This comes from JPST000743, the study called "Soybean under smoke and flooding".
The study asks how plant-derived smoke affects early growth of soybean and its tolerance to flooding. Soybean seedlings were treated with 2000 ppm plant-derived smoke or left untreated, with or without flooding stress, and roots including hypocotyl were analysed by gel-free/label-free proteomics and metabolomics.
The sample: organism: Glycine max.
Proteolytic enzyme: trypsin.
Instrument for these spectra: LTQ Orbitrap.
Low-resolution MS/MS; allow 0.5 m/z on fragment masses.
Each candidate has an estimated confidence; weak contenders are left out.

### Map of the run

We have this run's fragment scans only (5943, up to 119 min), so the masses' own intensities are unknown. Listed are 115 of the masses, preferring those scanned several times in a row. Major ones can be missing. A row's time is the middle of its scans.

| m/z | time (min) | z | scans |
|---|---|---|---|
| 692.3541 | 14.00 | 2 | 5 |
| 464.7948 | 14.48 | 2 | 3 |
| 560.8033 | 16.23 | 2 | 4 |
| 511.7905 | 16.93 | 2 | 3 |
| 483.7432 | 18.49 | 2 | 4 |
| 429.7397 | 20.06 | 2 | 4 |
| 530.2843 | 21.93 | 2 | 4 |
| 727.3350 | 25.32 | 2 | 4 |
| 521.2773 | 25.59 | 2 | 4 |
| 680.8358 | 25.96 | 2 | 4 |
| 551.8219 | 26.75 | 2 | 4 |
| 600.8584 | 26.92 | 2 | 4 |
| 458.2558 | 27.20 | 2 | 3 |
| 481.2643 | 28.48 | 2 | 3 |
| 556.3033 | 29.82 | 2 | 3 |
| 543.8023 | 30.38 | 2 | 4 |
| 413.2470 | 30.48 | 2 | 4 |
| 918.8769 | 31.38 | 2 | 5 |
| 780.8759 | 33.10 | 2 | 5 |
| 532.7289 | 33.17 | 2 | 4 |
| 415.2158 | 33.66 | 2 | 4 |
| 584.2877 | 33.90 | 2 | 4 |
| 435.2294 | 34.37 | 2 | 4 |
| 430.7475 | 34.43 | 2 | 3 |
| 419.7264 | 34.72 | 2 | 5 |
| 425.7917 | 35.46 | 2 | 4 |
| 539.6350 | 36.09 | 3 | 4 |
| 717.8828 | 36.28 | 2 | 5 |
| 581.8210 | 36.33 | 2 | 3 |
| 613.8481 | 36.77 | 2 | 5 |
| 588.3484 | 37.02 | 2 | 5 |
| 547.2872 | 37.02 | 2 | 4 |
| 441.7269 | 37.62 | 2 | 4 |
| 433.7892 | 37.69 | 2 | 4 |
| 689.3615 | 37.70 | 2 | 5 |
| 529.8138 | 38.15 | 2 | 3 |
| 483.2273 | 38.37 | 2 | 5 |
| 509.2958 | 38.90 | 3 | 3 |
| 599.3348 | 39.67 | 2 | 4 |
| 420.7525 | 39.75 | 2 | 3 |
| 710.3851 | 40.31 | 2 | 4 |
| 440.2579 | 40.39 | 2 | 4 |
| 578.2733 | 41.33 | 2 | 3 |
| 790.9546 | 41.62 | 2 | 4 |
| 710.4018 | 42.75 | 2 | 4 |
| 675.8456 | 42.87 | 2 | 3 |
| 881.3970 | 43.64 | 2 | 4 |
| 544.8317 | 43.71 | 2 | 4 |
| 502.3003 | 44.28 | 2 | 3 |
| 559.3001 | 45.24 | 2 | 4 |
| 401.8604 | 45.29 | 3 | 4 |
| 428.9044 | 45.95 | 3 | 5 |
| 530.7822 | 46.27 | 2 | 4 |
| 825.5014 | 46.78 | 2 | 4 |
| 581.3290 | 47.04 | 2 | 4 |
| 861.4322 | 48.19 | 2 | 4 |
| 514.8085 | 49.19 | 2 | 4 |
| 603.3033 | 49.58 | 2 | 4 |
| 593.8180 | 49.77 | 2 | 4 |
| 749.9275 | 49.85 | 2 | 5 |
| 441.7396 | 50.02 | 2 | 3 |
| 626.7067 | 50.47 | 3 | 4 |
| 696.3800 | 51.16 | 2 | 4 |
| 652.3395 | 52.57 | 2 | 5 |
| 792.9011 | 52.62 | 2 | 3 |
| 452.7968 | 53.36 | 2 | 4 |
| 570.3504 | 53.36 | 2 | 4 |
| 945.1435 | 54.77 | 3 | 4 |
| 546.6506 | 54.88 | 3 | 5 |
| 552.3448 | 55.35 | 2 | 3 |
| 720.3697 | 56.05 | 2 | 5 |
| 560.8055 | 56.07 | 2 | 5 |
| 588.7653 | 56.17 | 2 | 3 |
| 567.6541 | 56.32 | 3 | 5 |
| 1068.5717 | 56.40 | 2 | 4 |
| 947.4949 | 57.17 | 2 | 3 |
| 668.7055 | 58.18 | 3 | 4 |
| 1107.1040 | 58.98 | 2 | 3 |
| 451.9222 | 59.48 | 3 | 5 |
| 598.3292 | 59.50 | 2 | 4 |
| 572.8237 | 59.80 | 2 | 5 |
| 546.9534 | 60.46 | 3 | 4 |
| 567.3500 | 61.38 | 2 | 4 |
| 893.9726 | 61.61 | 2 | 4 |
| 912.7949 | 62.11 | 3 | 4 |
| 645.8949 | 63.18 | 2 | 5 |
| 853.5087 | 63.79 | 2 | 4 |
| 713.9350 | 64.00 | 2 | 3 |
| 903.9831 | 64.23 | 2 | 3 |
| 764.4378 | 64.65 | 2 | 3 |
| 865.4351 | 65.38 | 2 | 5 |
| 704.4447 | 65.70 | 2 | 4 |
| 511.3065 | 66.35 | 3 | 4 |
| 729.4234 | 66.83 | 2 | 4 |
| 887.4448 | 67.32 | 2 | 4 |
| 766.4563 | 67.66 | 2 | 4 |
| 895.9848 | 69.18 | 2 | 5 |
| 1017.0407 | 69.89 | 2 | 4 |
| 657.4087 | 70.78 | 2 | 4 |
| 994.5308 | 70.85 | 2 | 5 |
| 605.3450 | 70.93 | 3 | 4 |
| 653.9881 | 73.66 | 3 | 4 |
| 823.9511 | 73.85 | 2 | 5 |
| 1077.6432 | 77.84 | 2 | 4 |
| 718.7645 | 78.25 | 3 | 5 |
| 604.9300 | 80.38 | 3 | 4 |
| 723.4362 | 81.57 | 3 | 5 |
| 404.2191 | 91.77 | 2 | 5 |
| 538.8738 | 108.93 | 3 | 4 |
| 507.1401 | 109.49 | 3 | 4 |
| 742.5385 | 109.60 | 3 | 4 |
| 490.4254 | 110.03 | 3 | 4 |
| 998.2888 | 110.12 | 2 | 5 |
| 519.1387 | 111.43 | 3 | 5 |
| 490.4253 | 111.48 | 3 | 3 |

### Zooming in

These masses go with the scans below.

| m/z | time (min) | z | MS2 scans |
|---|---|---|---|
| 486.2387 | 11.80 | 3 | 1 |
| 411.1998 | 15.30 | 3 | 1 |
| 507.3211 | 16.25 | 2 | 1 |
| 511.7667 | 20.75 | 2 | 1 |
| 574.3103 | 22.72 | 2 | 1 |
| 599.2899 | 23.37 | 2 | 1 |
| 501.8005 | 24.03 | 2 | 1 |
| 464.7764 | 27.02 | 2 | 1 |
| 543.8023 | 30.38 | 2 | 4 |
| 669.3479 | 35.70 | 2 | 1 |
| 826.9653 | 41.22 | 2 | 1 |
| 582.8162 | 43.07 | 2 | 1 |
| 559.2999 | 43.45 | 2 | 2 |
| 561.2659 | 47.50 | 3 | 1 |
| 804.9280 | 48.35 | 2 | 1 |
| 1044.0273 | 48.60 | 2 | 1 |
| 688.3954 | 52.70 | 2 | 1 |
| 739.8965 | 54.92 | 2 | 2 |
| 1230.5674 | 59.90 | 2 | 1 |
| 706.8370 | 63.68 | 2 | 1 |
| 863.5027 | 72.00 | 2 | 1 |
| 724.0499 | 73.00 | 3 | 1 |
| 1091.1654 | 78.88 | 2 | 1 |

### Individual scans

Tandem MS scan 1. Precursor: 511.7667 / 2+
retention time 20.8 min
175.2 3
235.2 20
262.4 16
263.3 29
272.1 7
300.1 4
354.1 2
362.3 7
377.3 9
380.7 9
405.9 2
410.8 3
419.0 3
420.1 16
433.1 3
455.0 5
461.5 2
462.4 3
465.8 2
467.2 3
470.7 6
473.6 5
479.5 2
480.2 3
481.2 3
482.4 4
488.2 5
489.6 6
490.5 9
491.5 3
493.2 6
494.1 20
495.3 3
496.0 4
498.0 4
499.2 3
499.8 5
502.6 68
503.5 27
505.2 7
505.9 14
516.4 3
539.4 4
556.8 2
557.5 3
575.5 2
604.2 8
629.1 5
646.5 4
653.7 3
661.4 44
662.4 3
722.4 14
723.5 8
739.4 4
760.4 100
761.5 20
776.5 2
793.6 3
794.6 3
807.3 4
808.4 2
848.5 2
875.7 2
Marked peaks: 175.2: y(1), 235.2: a(2), 262.4: y(2), 263.3: b(2), 362.3: b(3), 377.3: y(3), 380.7: y(7)^2+, 490.5: y(4), 491.5: y(4) iso1, 502.6: precursor-H2O^2+, 516.4: b(5)-NH3, 604.2: y(5), 646.5: b(6), 661.4: y(6), 662.4: y(6) iso1, 760.4: y(7), 848.5: b(8)
Match: VYVGNLDSR
Estimated probability: 99%
Other candidates: none

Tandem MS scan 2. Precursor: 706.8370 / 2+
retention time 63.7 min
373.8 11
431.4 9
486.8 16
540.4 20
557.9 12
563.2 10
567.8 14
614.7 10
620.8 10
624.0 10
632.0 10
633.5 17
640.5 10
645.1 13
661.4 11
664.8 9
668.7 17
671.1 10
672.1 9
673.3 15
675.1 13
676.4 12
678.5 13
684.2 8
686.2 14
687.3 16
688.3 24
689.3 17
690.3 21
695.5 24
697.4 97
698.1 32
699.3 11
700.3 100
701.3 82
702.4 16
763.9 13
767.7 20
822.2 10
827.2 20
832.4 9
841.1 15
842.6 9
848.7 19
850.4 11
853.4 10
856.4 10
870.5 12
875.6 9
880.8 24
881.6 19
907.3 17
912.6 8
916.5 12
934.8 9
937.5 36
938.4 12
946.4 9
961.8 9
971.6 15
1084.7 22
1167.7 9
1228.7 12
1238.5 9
Marked peaks: 540.4: y(4), 563.2: b(5), 687.3: y(5), 697.4: precursor-H2O^2+, 850.4: y(6), 856.4: b(7)-NH3, 937.5: y(7), 938.4: y(7) iso1, 1084.7: y(8), 1167.7: b(9), 1238.5: b(10)
Match: TNIFSYFFM[+15.9949]AR
Estimated probability: 90%
Other candidates: none

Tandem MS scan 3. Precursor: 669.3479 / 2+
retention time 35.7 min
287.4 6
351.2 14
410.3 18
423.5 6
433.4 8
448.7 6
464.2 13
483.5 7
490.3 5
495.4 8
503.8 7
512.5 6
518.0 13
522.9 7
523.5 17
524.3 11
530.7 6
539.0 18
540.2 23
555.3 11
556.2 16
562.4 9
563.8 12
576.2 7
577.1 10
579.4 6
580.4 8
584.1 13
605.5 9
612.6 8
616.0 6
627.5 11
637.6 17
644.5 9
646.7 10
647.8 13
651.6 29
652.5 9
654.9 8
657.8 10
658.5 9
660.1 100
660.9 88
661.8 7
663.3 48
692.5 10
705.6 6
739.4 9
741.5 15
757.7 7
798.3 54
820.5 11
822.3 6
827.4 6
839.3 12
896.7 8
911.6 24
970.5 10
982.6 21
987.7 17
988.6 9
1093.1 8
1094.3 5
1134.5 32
Marked peaks: 351.2: y(3), 410.3: b(5)-NH3, 464.2: y(4), 540.2: b(6), 577.1: y(11)^2+, 579.4: b(7)-H2O, 580.4: b(7)-NH3, 627.5: y(5), 660.1: precursor-H2O^2+, 741.5: y(6), 798.3: y(7), 911.6: y(8), 970.5: b(10)-NH3, 982.6: y(9), 987.7: b(10), 988.6: b(10) iso1, 1134.5: b(11)
Match: ANAVALGNYLM[+15.9949]GK
Estimated probability: 99%
Other candidates: none

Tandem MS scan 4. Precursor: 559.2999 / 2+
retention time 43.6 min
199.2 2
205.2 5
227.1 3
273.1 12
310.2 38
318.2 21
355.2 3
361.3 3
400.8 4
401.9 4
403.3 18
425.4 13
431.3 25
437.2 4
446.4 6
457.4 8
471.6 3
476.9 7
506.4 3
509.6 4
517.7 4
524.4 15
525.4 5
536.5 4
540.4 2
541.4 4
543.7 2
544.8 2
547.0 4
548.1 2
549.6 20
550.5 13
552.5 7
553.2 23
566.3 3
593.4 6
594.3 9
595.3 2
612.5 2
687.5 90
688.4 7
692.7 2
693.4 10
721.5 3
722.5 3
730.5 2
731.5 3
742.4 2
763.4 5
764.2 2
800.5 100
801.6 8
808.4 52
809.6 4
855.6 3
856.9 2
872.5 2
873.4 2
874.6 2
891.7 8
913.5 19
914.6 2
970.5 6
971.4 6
Marked peaks: 205.2: b(2), 310.2: y(2), 318.2: b(3), 403.3: a(4), 425.4: y(3), 431.3: b(4), 457.4: y(7)^2+, 506.4: y(4)-H2O, 524.4: y(4), 525.4: y(4) iso1, 566.3: a(5), 594.3: b(5), 595.3: b(5) iso1, 687.5: y(5), 688.4: y(5) iso1, 693.4: b(6), 800.5: y(6), 801.6: y(6) iso1, 808.4: b(7), 809.6: b(7) iso1, 913.5: y(7), 914.6: y(7) iso1, 970.5: y(8)
Match: FGIIYVDYK
Estimated probability: 50%
Other candidates: FGLIYVDYK (prob. 50%)
These differ only by I and L, which have the same mass.

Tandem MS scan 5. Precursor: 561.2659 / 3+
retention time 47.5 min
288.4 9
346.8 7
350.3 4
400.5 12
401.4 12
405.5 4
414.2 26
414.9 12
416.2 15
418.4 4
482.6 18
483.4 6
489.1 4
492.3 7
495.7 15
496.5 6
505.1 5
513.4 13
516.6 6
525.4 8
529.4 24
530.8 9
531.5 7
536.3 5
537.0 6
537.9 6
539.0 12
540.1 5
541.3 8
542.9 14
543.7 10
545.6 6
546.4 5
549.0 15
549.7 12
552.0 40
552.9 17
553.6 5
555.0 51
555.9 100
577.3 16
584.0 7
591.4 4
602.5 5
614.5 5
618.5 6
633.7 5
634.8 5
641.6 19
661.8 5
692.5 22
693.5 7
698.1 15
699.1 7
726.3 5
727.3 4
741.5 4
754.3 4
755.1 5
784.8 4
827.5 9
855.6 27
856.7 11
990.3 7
Marked peaks: no ion series assigned
Match: not identified

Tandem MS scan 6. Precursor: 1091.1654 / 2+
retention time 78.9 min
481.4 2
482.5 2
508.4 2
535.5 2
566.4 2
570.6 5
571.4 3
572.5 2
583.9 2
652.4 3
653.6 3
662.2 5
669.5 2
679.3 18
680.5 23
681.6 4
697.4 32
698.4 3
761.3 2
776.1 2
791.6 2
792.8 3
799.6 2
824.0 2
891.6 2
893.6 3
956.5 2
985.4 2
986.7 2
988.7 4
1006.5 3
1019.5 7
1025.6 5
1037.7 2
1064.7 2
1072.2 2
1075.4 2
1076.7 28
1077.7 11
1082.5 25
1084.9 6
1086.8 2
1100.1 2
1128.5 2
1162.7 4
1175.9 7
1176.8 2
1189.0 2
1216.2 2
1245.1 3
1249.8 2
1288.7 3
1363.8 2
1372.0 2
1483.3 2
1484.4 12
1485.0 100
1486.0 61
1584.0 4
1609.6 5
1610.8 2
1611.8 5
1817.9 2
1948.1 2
Marked peaks: 570.6: a(6), 679.3: b(7)-H2O, 680.5: b(7)-NH3, 681.6: b(7)-NH3 iso1, 697.4: b(7), 698.4: b(7) iso1, 792.8: y(15)^2+, 893.6: b(9), 956.5: y(18)^2+, 988.7: b(10)-H2O, 1006.5: b(10), 1019.5: y(9), 1076.7: y(10), 1077.7: y(10) iso1, 1082.5: precursor-H2O^2+, 1162.7: b(12), 1175.9: y(11), 1176.8: y(11) iso1, 1288.7: y(12), 1485.0: y(14), 1486.0: y(14) iso1, 1584.0: y(15), 1948.1: b(19)
Match: VLGINTVPVLVGPVSYLLLSK
Estimated probability: 90%
Other candidates: none

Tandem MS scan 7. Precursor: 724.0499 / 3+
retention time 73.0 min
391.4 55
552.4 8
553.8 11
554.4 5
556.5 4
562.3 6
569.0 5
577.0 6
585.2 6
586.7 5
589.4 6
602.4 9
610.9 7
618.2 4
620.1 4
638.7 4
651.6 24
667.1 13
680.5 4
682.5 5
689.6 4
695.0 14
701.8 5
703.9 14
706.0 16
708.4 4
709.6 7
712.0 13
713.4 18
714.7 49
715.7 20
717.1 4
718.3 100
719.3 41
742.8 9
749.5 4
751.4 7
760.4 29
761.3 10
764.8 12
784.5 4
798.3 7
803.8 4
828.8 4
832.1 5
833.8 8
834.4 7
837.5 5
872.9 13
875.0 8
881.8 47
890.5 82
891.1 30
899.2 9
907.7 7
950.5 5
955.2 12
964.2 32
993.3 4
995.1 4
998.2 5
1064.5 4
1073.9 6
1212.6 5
Marked peaks: 391.4: y(3), 553.8: b(11)^2+, 589.4: y(9)^2+, 651.6: y(5), 667.1: y(17)^3+, 680.5: b(7), 695.0: b(13)-H2O^2+, 703.9: b(13)^2+, 718.3: precursor-H2O^3+, 760.4: b(14)^2+ or b(8)-NH3, 764.8: y(6), 881.8: b(16)-H2O^2+, 890.5: b(16)^2+, 955.2: b(17)-H2O^2+, 964.2: b(17)^2+
Match: N[+0.9840]GLHVGTPTDLNWLFIFPK
Estimated probability: 80%
Other candidates: none

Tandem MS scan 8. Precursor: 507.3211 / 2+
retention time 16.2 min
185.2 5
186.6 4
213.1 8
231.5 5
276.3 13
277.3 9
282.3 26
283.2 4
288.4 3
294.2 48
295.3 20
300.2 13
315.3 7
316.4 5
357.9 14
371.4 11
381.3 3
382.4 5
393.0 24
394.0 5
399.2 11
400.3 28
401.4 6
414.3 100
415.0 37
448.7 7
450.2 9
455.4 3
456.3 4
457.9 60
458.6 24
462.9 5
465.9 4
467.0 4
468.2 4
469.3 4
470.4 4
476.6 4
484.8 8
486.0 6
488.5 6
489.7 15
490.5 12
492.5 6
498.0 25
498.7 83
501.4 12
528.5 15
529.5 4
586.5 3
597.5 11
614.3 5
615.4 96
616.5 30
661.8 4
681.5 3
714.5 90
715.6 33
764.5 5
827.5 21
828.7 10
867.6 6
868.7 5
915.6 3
Marked peaks: 282.3: b(3)-H2O, 300.2: b(3), 357.9: y(7)^2+, 371.4: a(4), 381.3: b(4)-H2O, 399.2: b(4), 400.3: y(4), 401.4: y(4) iso1, 414.3: y(8)^2+, 457.9: y(9)^2+, 498.7: precursor-H2O^2+, 528.5: y(5), 529.5: y(5) iso1, 586.5: a(6), 614.3: b(6), 615.4: y(6), 616.5: y(6) iso1, 714.5: y(7), 715.6: y(7) iso1, 827.5: y(8), 867.6: b(9), 868.7: b(9) iso1
Match: VSIVSKPGVK
Estimated probability: 99%
Other candidates: none

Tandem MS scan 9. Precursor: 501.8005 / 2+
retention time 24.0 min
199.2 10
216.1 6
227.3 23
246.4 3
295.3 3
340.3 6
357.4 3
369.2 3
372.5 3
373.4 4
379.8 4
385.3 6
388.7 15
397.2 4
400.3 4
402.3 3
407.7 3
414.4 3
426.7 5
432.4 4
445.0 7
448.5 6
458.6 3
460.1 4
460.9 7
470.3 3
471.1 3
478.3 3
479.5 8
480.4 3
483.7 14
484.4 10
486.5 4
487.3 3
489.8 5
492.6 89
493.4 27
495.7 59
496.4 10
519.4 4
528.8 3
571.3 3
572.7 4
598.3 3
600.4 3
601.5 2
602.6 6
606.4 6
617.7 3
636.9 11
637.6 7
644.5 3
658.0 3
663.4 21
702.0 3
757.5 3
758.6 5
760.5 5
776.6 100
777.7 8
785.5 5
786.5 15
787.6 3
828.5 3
Marked peaks: 199.2: a(2), 227.3: b(2), 340.3: b(3), 388.7: y(8)^2+, 432.4: y(4), 484.4: b(5), 492.6: precursor-H2O^2+, 519.4: y(5), 571.3: b(6), 606.4: y(6), 663.4: y(7), 757.5: b(8), 776.6: y(8), 777.7: y(8) iso1, 828.5: b(9)
Match: IILGSSSVAR
Estimated probability: 50%
Other candidates: LILGSSSVAR (prob. 50%)
These differ only by I and L, which have the same mass.

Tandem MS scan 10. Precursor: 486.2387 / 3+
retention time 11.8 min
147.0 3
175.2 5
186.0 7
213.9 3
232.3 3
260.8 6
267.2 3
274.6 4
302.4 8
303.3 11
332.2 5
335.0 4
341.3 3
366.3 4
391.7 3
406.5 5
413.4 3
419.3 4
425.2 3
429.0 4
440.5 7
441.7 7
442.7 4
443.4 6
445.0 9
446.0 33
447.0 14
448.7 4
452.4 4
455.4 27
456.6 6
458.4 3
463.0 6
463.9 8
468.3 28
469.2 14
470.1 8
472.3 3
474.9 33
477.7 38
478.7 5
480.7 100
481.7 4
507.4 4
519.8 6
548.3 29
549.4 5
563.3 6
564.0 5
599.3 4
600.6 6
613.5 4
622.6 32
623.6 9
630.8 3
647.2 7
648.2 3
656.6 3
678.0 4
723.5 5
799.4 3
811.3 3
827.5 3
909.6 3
Marked peaks: 147.0: y(1), 186.0: a(2), 213.9: b(2), 332.2: y(3), 425.2: y(8)^2+, 446.0: b(4)-H2O or b(9)-H2O^2+, 455.4: b(9)^2+, 463.9: b(4), 468.3: y(9)^2+, 519.8: b(10)^2+, 548.3: y(5), 549.4: y(5) iso1, 563.3: b(11)^2+, 622.6: y(12)^2+, 647.2: y(6), 648.2: y(6) iso1
Match: NVIHGSDSVESANK
Estimated probability: 99%
Other candidates: none

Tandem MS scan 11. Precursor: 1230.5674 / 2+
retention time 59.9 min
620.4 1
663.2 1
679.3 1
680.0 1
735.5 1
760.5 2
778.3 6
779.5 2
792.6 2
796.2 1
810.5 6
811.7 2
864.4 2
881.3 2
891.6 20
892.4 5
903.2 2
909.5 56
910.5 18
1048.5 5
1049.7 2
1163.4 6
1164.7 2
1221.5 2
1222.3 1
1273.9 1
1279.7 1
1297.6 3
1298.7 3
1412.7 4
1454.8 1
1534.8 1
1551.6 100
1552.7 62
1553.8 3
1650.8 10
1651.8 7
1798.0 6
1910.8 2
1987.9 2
Marked peaks: 810.5: b(7), 881.3: a(8), 891.6: b(8)-H2O, 892.4: b(8)-H2O iso1, 909.5: b(8), 910.5: b(8) iso1, 1048.5: y(8), 1049.7: y(8) iso1, 1163.4: y(9), 1297.6: b(11), 1298.7: b(11) iso1, 1412.7: b(12), 1551.6: y(12), 1552.7: y(12) iso1, 1650.8: y(13), 1651.8: y(13) iso1, 1798.0: y(14), 1910.8: y(15), 1987.9: b(17)
Match: GYISELFVPYQDPTDDFYYK
Estimated probability: 99%
Other candidates: none

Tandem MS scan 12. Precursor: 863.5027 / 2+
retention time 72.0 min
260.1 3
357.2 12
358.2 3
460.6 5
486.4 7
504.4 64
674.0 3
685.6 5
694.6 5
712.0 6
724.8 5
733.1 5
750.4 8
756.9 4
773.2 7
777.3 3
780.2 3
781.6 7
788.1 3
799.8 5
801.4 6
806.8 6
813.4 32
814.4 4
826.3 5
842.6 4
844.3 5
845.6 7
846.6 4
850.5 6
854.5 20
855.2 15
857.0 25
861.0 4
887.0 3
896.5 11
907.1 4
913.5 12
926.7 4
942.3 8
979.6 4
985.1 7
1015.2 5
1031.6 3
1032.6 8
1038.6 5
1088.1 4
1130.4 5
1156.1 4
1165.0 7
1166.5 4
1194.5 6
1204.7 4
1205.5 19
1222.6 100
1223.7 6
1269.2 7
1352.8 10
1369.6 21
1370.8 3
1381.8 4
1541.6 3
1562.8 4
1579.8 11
Marked peaks: 260.1: y(2), 357.2: y(3), 358.2: y(3) iso1, 486.4: y(4)-H2O, 504.4: y(4), 756.9: y(13)^2+, 813.4: y(7), 814.4: y(7) iso1, 854.5: precursor-H2O^2+, 896.5: b(8)-NH3, 913.5: b(8), 926.7: y(8), 1204.7: b(11)-H2O, 1205.5: b(11)-NH3, 1222.6: b(11), 1223.7: b(11) iso1, 1352.8: b(12)-NH3, 1369.6: b(12), 1370.8: b(12) iso1, 1381.8: y(12), 1562.8: b(14)-NH3, 1579.8: b(14)
Match: VNMILDNLPLVFPLK
Estimated probability: 99%
Other candidates: none

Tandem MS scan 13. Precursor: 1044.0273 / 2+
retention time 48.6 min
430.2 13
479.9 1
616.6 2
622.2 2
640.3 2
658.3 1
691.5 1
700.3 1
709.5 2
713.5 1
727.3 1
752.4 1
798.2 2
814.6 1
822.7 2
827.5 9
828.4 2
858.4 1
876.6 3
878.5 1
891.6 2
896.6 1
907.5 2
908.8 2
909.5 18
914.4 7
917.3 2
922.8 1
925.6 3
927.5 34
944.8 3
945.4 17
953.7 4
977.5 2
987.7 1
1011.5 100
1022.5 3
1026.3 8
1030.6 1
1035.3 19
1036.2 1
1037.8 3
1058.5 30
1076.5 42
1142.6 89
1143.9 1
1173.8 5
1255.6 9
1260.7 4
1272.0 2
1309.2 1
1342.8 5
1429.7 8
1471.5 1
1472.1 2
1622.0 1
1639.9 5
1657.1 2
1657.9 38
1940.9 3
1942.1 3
Marked peaks: 430.2: y(4), 616.6: y(5), 827.5: y(7), 828.4: y(7) iso1, 909.5: y(17)^2+, 914.4: y(8), 927.5: b(10)-H2O, 945.4: b(10), 1011.5: y(9), 1035.3: precursor-H2O^2+, 1058.5: b(11)-H2O, 1076.5: b(11), 1142.6: y(10), 1173.8: b(12), 1255.6: y(11), 1260.7: b(13), 1342.8: y(12), 1429.7: y(13), 1639.9: b(16)-H2O, 1657.9: b(16), 1940.9: b(19), 1942.1: b(19) iso1
Match: VVATSSISSIMPSPNWPADK
Estimated probability: 99%
Other candidates: none

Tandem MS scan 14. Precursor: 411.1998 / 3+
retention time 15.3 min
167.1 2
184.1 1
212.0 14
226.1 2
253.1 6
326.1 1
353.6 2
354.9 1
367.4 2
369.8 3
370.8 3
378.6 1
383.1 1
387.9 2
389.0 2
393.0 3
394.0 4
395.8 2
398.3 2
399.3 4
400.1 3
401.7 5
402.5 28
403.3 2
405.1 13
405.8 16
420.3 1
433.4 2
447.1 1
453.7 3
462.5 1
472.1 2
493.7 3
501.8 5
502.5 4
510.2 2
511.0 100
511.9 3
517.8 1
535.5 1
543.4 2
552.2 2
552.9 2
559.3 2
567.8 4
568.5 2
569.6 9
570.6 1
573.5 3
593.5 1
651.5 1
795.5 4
Marked peaks: 212.0: b(2), 369.8: y(6)^2+, 398.3: y(7)^2+, 405.1: precursor-H2O^3+, 511.0: y(9)^2+, 567.8: y(10)^2+
Match: PNPQGSFHYGK
Estimated probability: 99%
Other candidates: none

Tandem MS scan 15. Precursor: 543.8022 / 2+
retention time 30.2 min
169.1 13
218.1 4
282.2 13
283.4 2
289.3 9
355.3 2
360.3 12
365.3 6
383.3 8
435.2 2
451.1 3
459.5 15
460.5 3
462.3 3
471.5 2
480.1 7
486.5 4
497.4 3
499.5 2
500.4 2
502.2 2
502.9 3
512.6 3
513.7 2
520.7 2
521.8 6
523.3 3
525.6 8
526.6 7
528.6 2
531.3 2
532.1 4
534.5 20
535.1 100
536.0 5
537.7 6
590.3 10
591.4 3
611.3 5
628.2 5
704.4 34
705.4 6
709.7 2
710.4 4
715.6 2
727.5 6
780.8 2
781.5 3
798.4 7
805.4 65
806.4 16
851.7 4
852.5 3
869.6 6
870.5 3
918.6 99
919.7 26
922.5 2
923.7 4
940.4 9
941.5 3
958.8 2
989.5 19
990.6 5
Marked peaks: 169.1: b(2), 218.1: y(2), 282.2: b(3), 289.3: y(3), 360.3: y(4), 365.3: b(4)-H2O, 383.3: b(4), 459.5: y(5), 460.5: y(5) iso1, 497.4: b(5), 535.1: precursor-H2O^2+, 590.3: y(6), 591.4: y(6) iso1, 611.3: b(6)-NH3, 704.4: y(7), 705.4: y(7) iso1, 710.4: b(7)-NH3, 727.5: b(7), 781.5: b(8)-NH3, 798.4: b(8), 805.4: y(8), 806.4: y(8) iso1, 869.6: b(9), 870.5: b(9) iso1, 918.6: y(9), 919.7: y(9) iso1, 922.5: b(10)-H2O, 923.7: b(10)-NH3, 940.4: b(10), 941.5: b(10) iso1, 989.5: y(10), 990.6: y(10) iso1
Match: PALTNMVAAAK
Estimated probability: 90%
Other candidates: none

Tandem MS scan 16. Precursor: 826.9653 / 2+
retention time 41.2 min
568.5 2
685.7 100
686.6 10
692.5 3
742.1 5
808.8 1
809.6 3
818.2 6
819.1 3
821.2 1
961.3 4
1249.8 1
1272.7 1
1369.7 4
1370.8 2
Marked peaks: 685.7: y(12)^2+, 692.5: b(7), 742.1: y(13)^2+, 818.2: precursor-H2O^2+, 961.3: y(8), 1249.8: b(12), 1272.7: y(11), 1369.7: y(12), 1370.8: y(12) iso1
Match: GLLPPTITSQQLQEK
Estimated probability: 90%
Other candidates: none

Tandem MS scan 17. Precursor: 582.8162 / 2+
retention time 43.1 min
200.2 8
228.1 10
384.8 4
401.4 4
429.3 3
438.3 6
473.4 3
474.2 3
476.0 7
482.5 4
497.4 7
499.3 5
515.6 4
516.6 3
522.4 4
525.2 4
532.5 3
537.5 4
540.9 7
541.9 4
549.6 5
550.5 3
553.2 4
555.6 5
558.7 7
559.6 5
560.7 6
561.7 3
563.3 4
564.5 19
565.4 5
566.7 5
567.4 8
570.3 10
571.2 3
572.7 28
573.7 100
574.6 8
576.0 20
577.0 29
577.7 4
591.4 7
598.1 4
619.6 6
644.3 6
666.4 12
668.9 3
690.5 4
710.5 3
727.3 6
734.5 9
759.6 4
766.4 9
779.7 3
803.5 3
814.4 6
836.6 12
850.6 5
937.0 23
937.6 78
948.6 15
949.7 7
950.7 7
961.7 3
Marked peaks: 200.2: a(2), 228.1: b(2), 438.3: y(4), 499.3: b(5), 567.4: y(5), 573.7: precursor-H2O^2+, 666.4: y(6), 710.5: b(7)-NH3, 814.4: b(8), 836.6: y(8), 937.6: y(9)
Match: NITGLVESFGK
Estimated probability: 99%
Other candidates: none

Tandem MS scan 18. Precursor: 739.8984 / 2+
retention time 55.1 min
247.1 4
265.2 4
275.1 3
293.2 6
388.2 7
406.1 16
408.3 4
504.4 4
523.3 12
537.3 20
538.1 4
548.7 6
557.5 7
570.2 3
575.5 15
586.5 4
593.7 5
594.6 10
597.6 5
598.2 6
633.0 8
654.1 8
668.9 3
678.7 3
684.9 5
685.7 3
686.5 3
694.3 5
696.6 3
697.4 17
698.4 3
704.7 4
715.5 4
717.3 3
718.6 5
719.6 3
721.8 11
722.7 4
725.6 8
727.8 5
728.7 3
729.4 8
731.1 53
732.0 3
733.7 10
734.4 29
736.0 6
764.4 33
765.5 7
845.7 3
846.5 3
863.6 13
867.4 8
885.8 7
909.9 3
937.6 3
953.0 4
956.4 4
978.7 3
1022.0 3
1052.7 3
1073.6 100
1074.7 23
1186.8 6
Marked peaks: 265.2: a(2), 275.1: b(2)-H2O, 293.2: b(2), 388.2: b(3)-H2O, 406.1: b(3), 408.3: y(3), 523.3: y(4), 537.3: y(10)^2+, 594.6: y(5), 697.4: b(6)-H2O, 698.4: b(6)-H2O iso1, 715.5: b(6), 731.1: precursor-H2O^2+, 764.4: y(7), 765.5: y(7) iso1, 845.7: y(8)-H2O, 846.5: y(8)-NH3, 863.6: y(8), 1073.6: y(10), 1074.7: y(10) iso1, 1186.8: y(11)
Match: EYIPIVGLADFNK
Estimated probability: 99%
Other candidates: none

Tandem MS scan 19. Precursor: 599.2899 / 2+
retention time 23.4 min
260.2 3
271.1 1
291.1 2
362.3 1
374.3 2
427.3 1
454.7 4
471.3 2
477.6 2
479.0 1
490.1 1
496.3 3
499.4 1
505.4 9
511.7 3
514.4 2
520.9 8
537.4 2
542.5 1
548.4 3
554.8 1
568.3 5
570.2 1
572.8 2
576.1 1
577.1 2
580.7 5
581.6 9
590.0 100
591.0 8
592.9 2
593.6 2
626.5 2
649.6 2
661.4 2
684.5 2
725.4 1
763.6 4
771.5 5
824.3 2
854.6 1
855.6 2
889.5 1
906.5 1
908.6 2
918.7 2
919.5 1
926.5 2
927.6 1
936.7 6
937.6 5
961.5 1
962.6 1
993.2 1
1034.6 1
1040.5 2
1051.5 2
Marked peaks: 496.3: b(5)-H2O, 505.4: y(8)^2+, 590.0: precursor-H2O^2+, 771.5: y(6), 937.6: b(8), 1051.5: b(9)
Match: GMTHSFYLNK
Estimated probability: 99%
Other candidates: none

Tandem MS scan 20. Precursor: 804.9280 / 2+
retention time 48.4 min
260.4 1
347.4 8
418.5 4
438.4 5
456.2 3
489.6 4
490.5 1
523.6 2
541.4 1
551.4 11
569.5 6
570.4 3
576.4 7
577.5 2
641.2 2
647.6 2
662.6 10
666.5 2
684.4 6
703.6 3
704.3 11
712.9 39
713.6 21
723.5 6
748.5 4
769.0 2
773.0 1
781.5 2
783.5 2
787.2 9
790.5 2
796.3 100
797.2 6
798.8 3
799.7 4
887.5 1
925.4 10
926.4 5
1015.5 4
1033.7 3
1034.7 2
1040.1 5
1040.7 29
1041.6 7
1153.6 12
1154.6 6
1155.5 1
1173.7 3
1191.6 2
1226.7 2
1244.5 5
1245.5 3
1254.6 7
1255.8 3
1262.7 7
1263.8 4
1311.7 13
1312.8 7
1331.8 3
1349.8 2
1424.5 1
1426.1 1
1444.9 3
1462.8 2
Marked peaks: 347.4: y(3), 418.5: y(4), 438.4: b(5)-H2O, 456.2: b(5), 489.6: y(5), 490.5: y(5) iso1, 551.4: b(6)-H2O, 569.5: b(6), 570.4: b(6) iso1, 576.4: y(6), 577.5: y(6) iso1, 666.5: b(7)-H2O, 684.4: b(7), 712.9: y(14)^2+, 723.5: y(7), 748.5: y(15)^2+, 781.5: b(8)-H2O, 796.3: precursor-H2O^2+, 799.7: b(8), 925.4: y(9), 926.4: y(9) iso1, 1015.5: b(10)-H2O, 1033.7: b(10), 1034.7: b(10) iso1, 1040.7: y(10), 1041.6: y(10) iso1, 1153.6: y(11), 1154.6: y(11) iso1, 1173.7: b(12)-H2O, 1191.6: b(12), 1254.6: y(12), 1262.7: b(13), 1263.8: b(13) iso1, 1311.7: y(13), 1312.8: y(13) iso1, 1331.8: b(14)-H2O, 1349.8: b(14), 1444.9: b(15)-H2O, 1462.8: b(15)
Match: IALGTLDDSFSAASLK
Estimated probability: 99%
Other candidates: none

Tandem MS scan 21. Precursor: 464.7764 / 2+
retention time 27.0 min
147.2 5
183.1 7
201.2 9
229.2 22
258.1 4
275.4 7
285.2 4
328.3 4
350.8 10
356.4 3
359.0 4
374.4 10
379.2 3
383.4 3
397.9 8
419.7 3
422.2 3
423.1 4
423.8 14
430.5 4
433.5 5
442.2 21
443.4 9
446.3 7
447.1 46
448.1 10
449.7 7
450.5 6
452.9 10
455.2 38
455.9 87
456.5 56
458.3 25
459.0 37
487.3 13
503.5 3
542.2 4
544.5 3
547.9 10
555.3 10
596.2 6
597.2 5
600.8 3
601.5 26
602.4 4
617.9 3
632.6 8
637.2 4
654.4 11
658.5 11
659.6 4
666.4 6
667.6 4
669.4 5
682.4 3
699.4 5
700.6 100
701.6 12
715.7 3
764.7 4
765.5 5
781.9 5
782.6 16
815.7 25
Marked peaks: 147.2: y(1), 201.2: a(2), 229.2: b(2), 258.1: y(2)-NH3, 275.4: y(2), 328.3: b(3), 350.8: y(6)^2+, 374.4: y(3), 442.2: b(4), 455.9: precursor-H2O^2+, 487.3: y(4), 555.3: b(5), 601.5: y(5), 602.4: y(5) iso1, 654.4: b(6), 700.6: y(6), 701.6: y(6) iso1, 765.5: b(7)-NH3, 782.6: b(7), 815.7: y(7)
Match: IDVNLVQK
Estimated probability: 99%
Other candidates: none

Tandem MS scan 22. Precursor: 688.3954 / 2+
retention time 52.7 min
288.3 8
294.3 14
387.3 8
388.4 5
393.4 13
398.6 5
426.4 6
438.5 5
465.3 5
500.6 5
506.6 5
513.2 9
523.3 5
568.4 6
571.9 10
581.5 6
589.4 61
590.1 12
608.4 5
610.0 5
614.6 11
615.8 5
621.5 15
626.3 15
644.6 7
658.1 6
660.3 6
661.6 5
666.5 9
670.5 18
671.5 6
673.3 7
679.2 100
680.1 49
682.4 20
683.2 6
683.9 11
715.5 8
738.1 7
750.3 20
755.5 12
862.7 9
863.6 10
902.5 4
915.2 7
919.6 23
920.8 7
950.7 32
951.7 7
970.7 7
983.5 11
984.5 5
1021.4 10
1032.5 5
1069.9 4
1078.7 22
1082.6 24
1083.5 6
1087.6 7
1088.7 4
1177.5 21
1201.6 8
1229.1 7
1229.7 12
Marked peaks: 294.3: y(2), 393.4: y(3), 426.4: b(5), 513.2: b(6), 589.4: y(11)^2+, 608.4: b(7)-H2O, 621.5: y(5), 626.3: b(7), 679.2: precursor-H2O^2+, 750.3: y(6), 755.5: b(8), 863.6: y(7), 950.7: y(8), 951.7: y(8) iso1, 983.5: b(10), 984.5: b(10) iso1, 1021.4: y(9), 1078.7: y(10), 1082.6: b(11), 1083.5: b(11) iso1, 1177.5: y(11), 1229.7: b(12)
Match: VVVGASLEDIVFK
Estimated probability: 99%
Other candidates: none

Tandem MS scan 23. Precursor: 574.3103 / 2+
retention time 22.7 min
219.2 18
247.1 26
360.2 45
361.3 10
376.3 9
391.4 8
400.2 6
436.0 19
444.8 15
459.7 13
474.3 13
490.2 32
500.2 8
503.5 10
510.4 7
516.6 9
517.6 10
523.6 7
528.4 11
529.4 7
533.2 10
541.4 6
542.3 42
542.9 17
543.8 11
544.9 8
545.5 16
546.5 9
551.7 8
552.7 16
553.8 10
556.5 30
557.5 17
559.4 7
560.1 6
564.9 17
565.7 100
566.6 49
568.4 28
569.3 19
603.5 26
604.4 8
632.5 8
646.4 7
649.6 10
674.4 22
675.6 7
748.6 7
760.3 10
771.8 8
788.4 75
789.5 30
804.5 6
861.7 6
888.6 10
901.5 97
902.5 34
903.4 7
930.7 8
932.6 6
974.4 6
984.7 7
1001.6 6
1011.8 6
Marked peaks: 219.2: a(2), 247.1: b(2), 360.2: b(3), 361.3: b(3) iso1, 376.3: y(4), 474.3: b(4), 490.2: y(5), 528.4: b(5)-NH3, 565.7: precursor-H2O^2+, 603.5: y(6), 604.4: y(6) iso1, 674.4: y(7), 675.6: y(7) iso1, 788.4: y(8), 789.5: y(8) iso1, 901.5: y(9), 902.5: y(9) iso1, 1001.6: b(10)
Match: M[+15.9949]VINALNSAAK
Estimated probability: 99%
Other candidates: none

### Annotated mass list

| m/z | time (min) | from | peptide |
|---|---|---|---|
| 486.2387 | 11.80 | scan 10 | NVIHGSDSVESANK |
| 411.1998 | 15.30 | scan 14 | PNPQGSFHYGK |
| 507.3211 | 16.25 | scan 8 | VSIVSKPGVK |
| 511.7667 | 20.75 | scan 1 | VYVGNLDSR |
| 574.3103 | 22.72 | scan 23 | M[+15.9949]VINALNSAAK |
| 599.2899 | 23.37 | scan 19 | GMTHSFYLNK |
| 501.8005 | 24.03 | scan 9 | IILGSSSVAR (I or L uncertain) |
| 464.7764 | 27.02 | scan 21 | IDVNLVQK |
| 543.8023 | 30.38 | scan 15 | PALTNMVAAAK |
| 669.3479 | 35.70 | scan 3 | ANAVALGNYLM[+15.9949]GK |
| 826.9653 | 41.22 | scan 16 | GLLPPTITSQQLQEK |
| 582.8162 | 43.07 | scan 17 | NITGLVESFGK |
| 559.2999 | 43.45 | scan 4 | FGIIYVDYK (I or L uncertain) |
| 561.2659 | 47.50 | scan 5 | no label |
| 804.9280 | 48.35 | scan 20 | IALGTLDDSFSAASLK |
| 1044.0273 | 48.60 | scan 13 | VVATSSISSIMPSPNWPADK |
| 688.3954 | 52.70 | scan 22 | VVVGASLEDIVFK |
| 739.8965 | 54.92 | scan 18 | EYIPIVGLADFNK |
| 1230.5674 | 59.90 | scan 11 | GYISELFVPYQDPTDDFYYK |
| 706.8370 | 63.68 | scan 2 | TNIFSYFFM[+15.9949]AR |
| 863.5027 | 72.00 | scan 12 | VNMILDNLPLVFPLK |
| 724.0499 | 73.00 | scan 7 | N[+0.9840]GLHVGTPTDLNWLFIFPK (uncertain) |
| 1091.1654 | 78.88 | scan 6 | VLGINTVPVLVGPVSYLLLSK |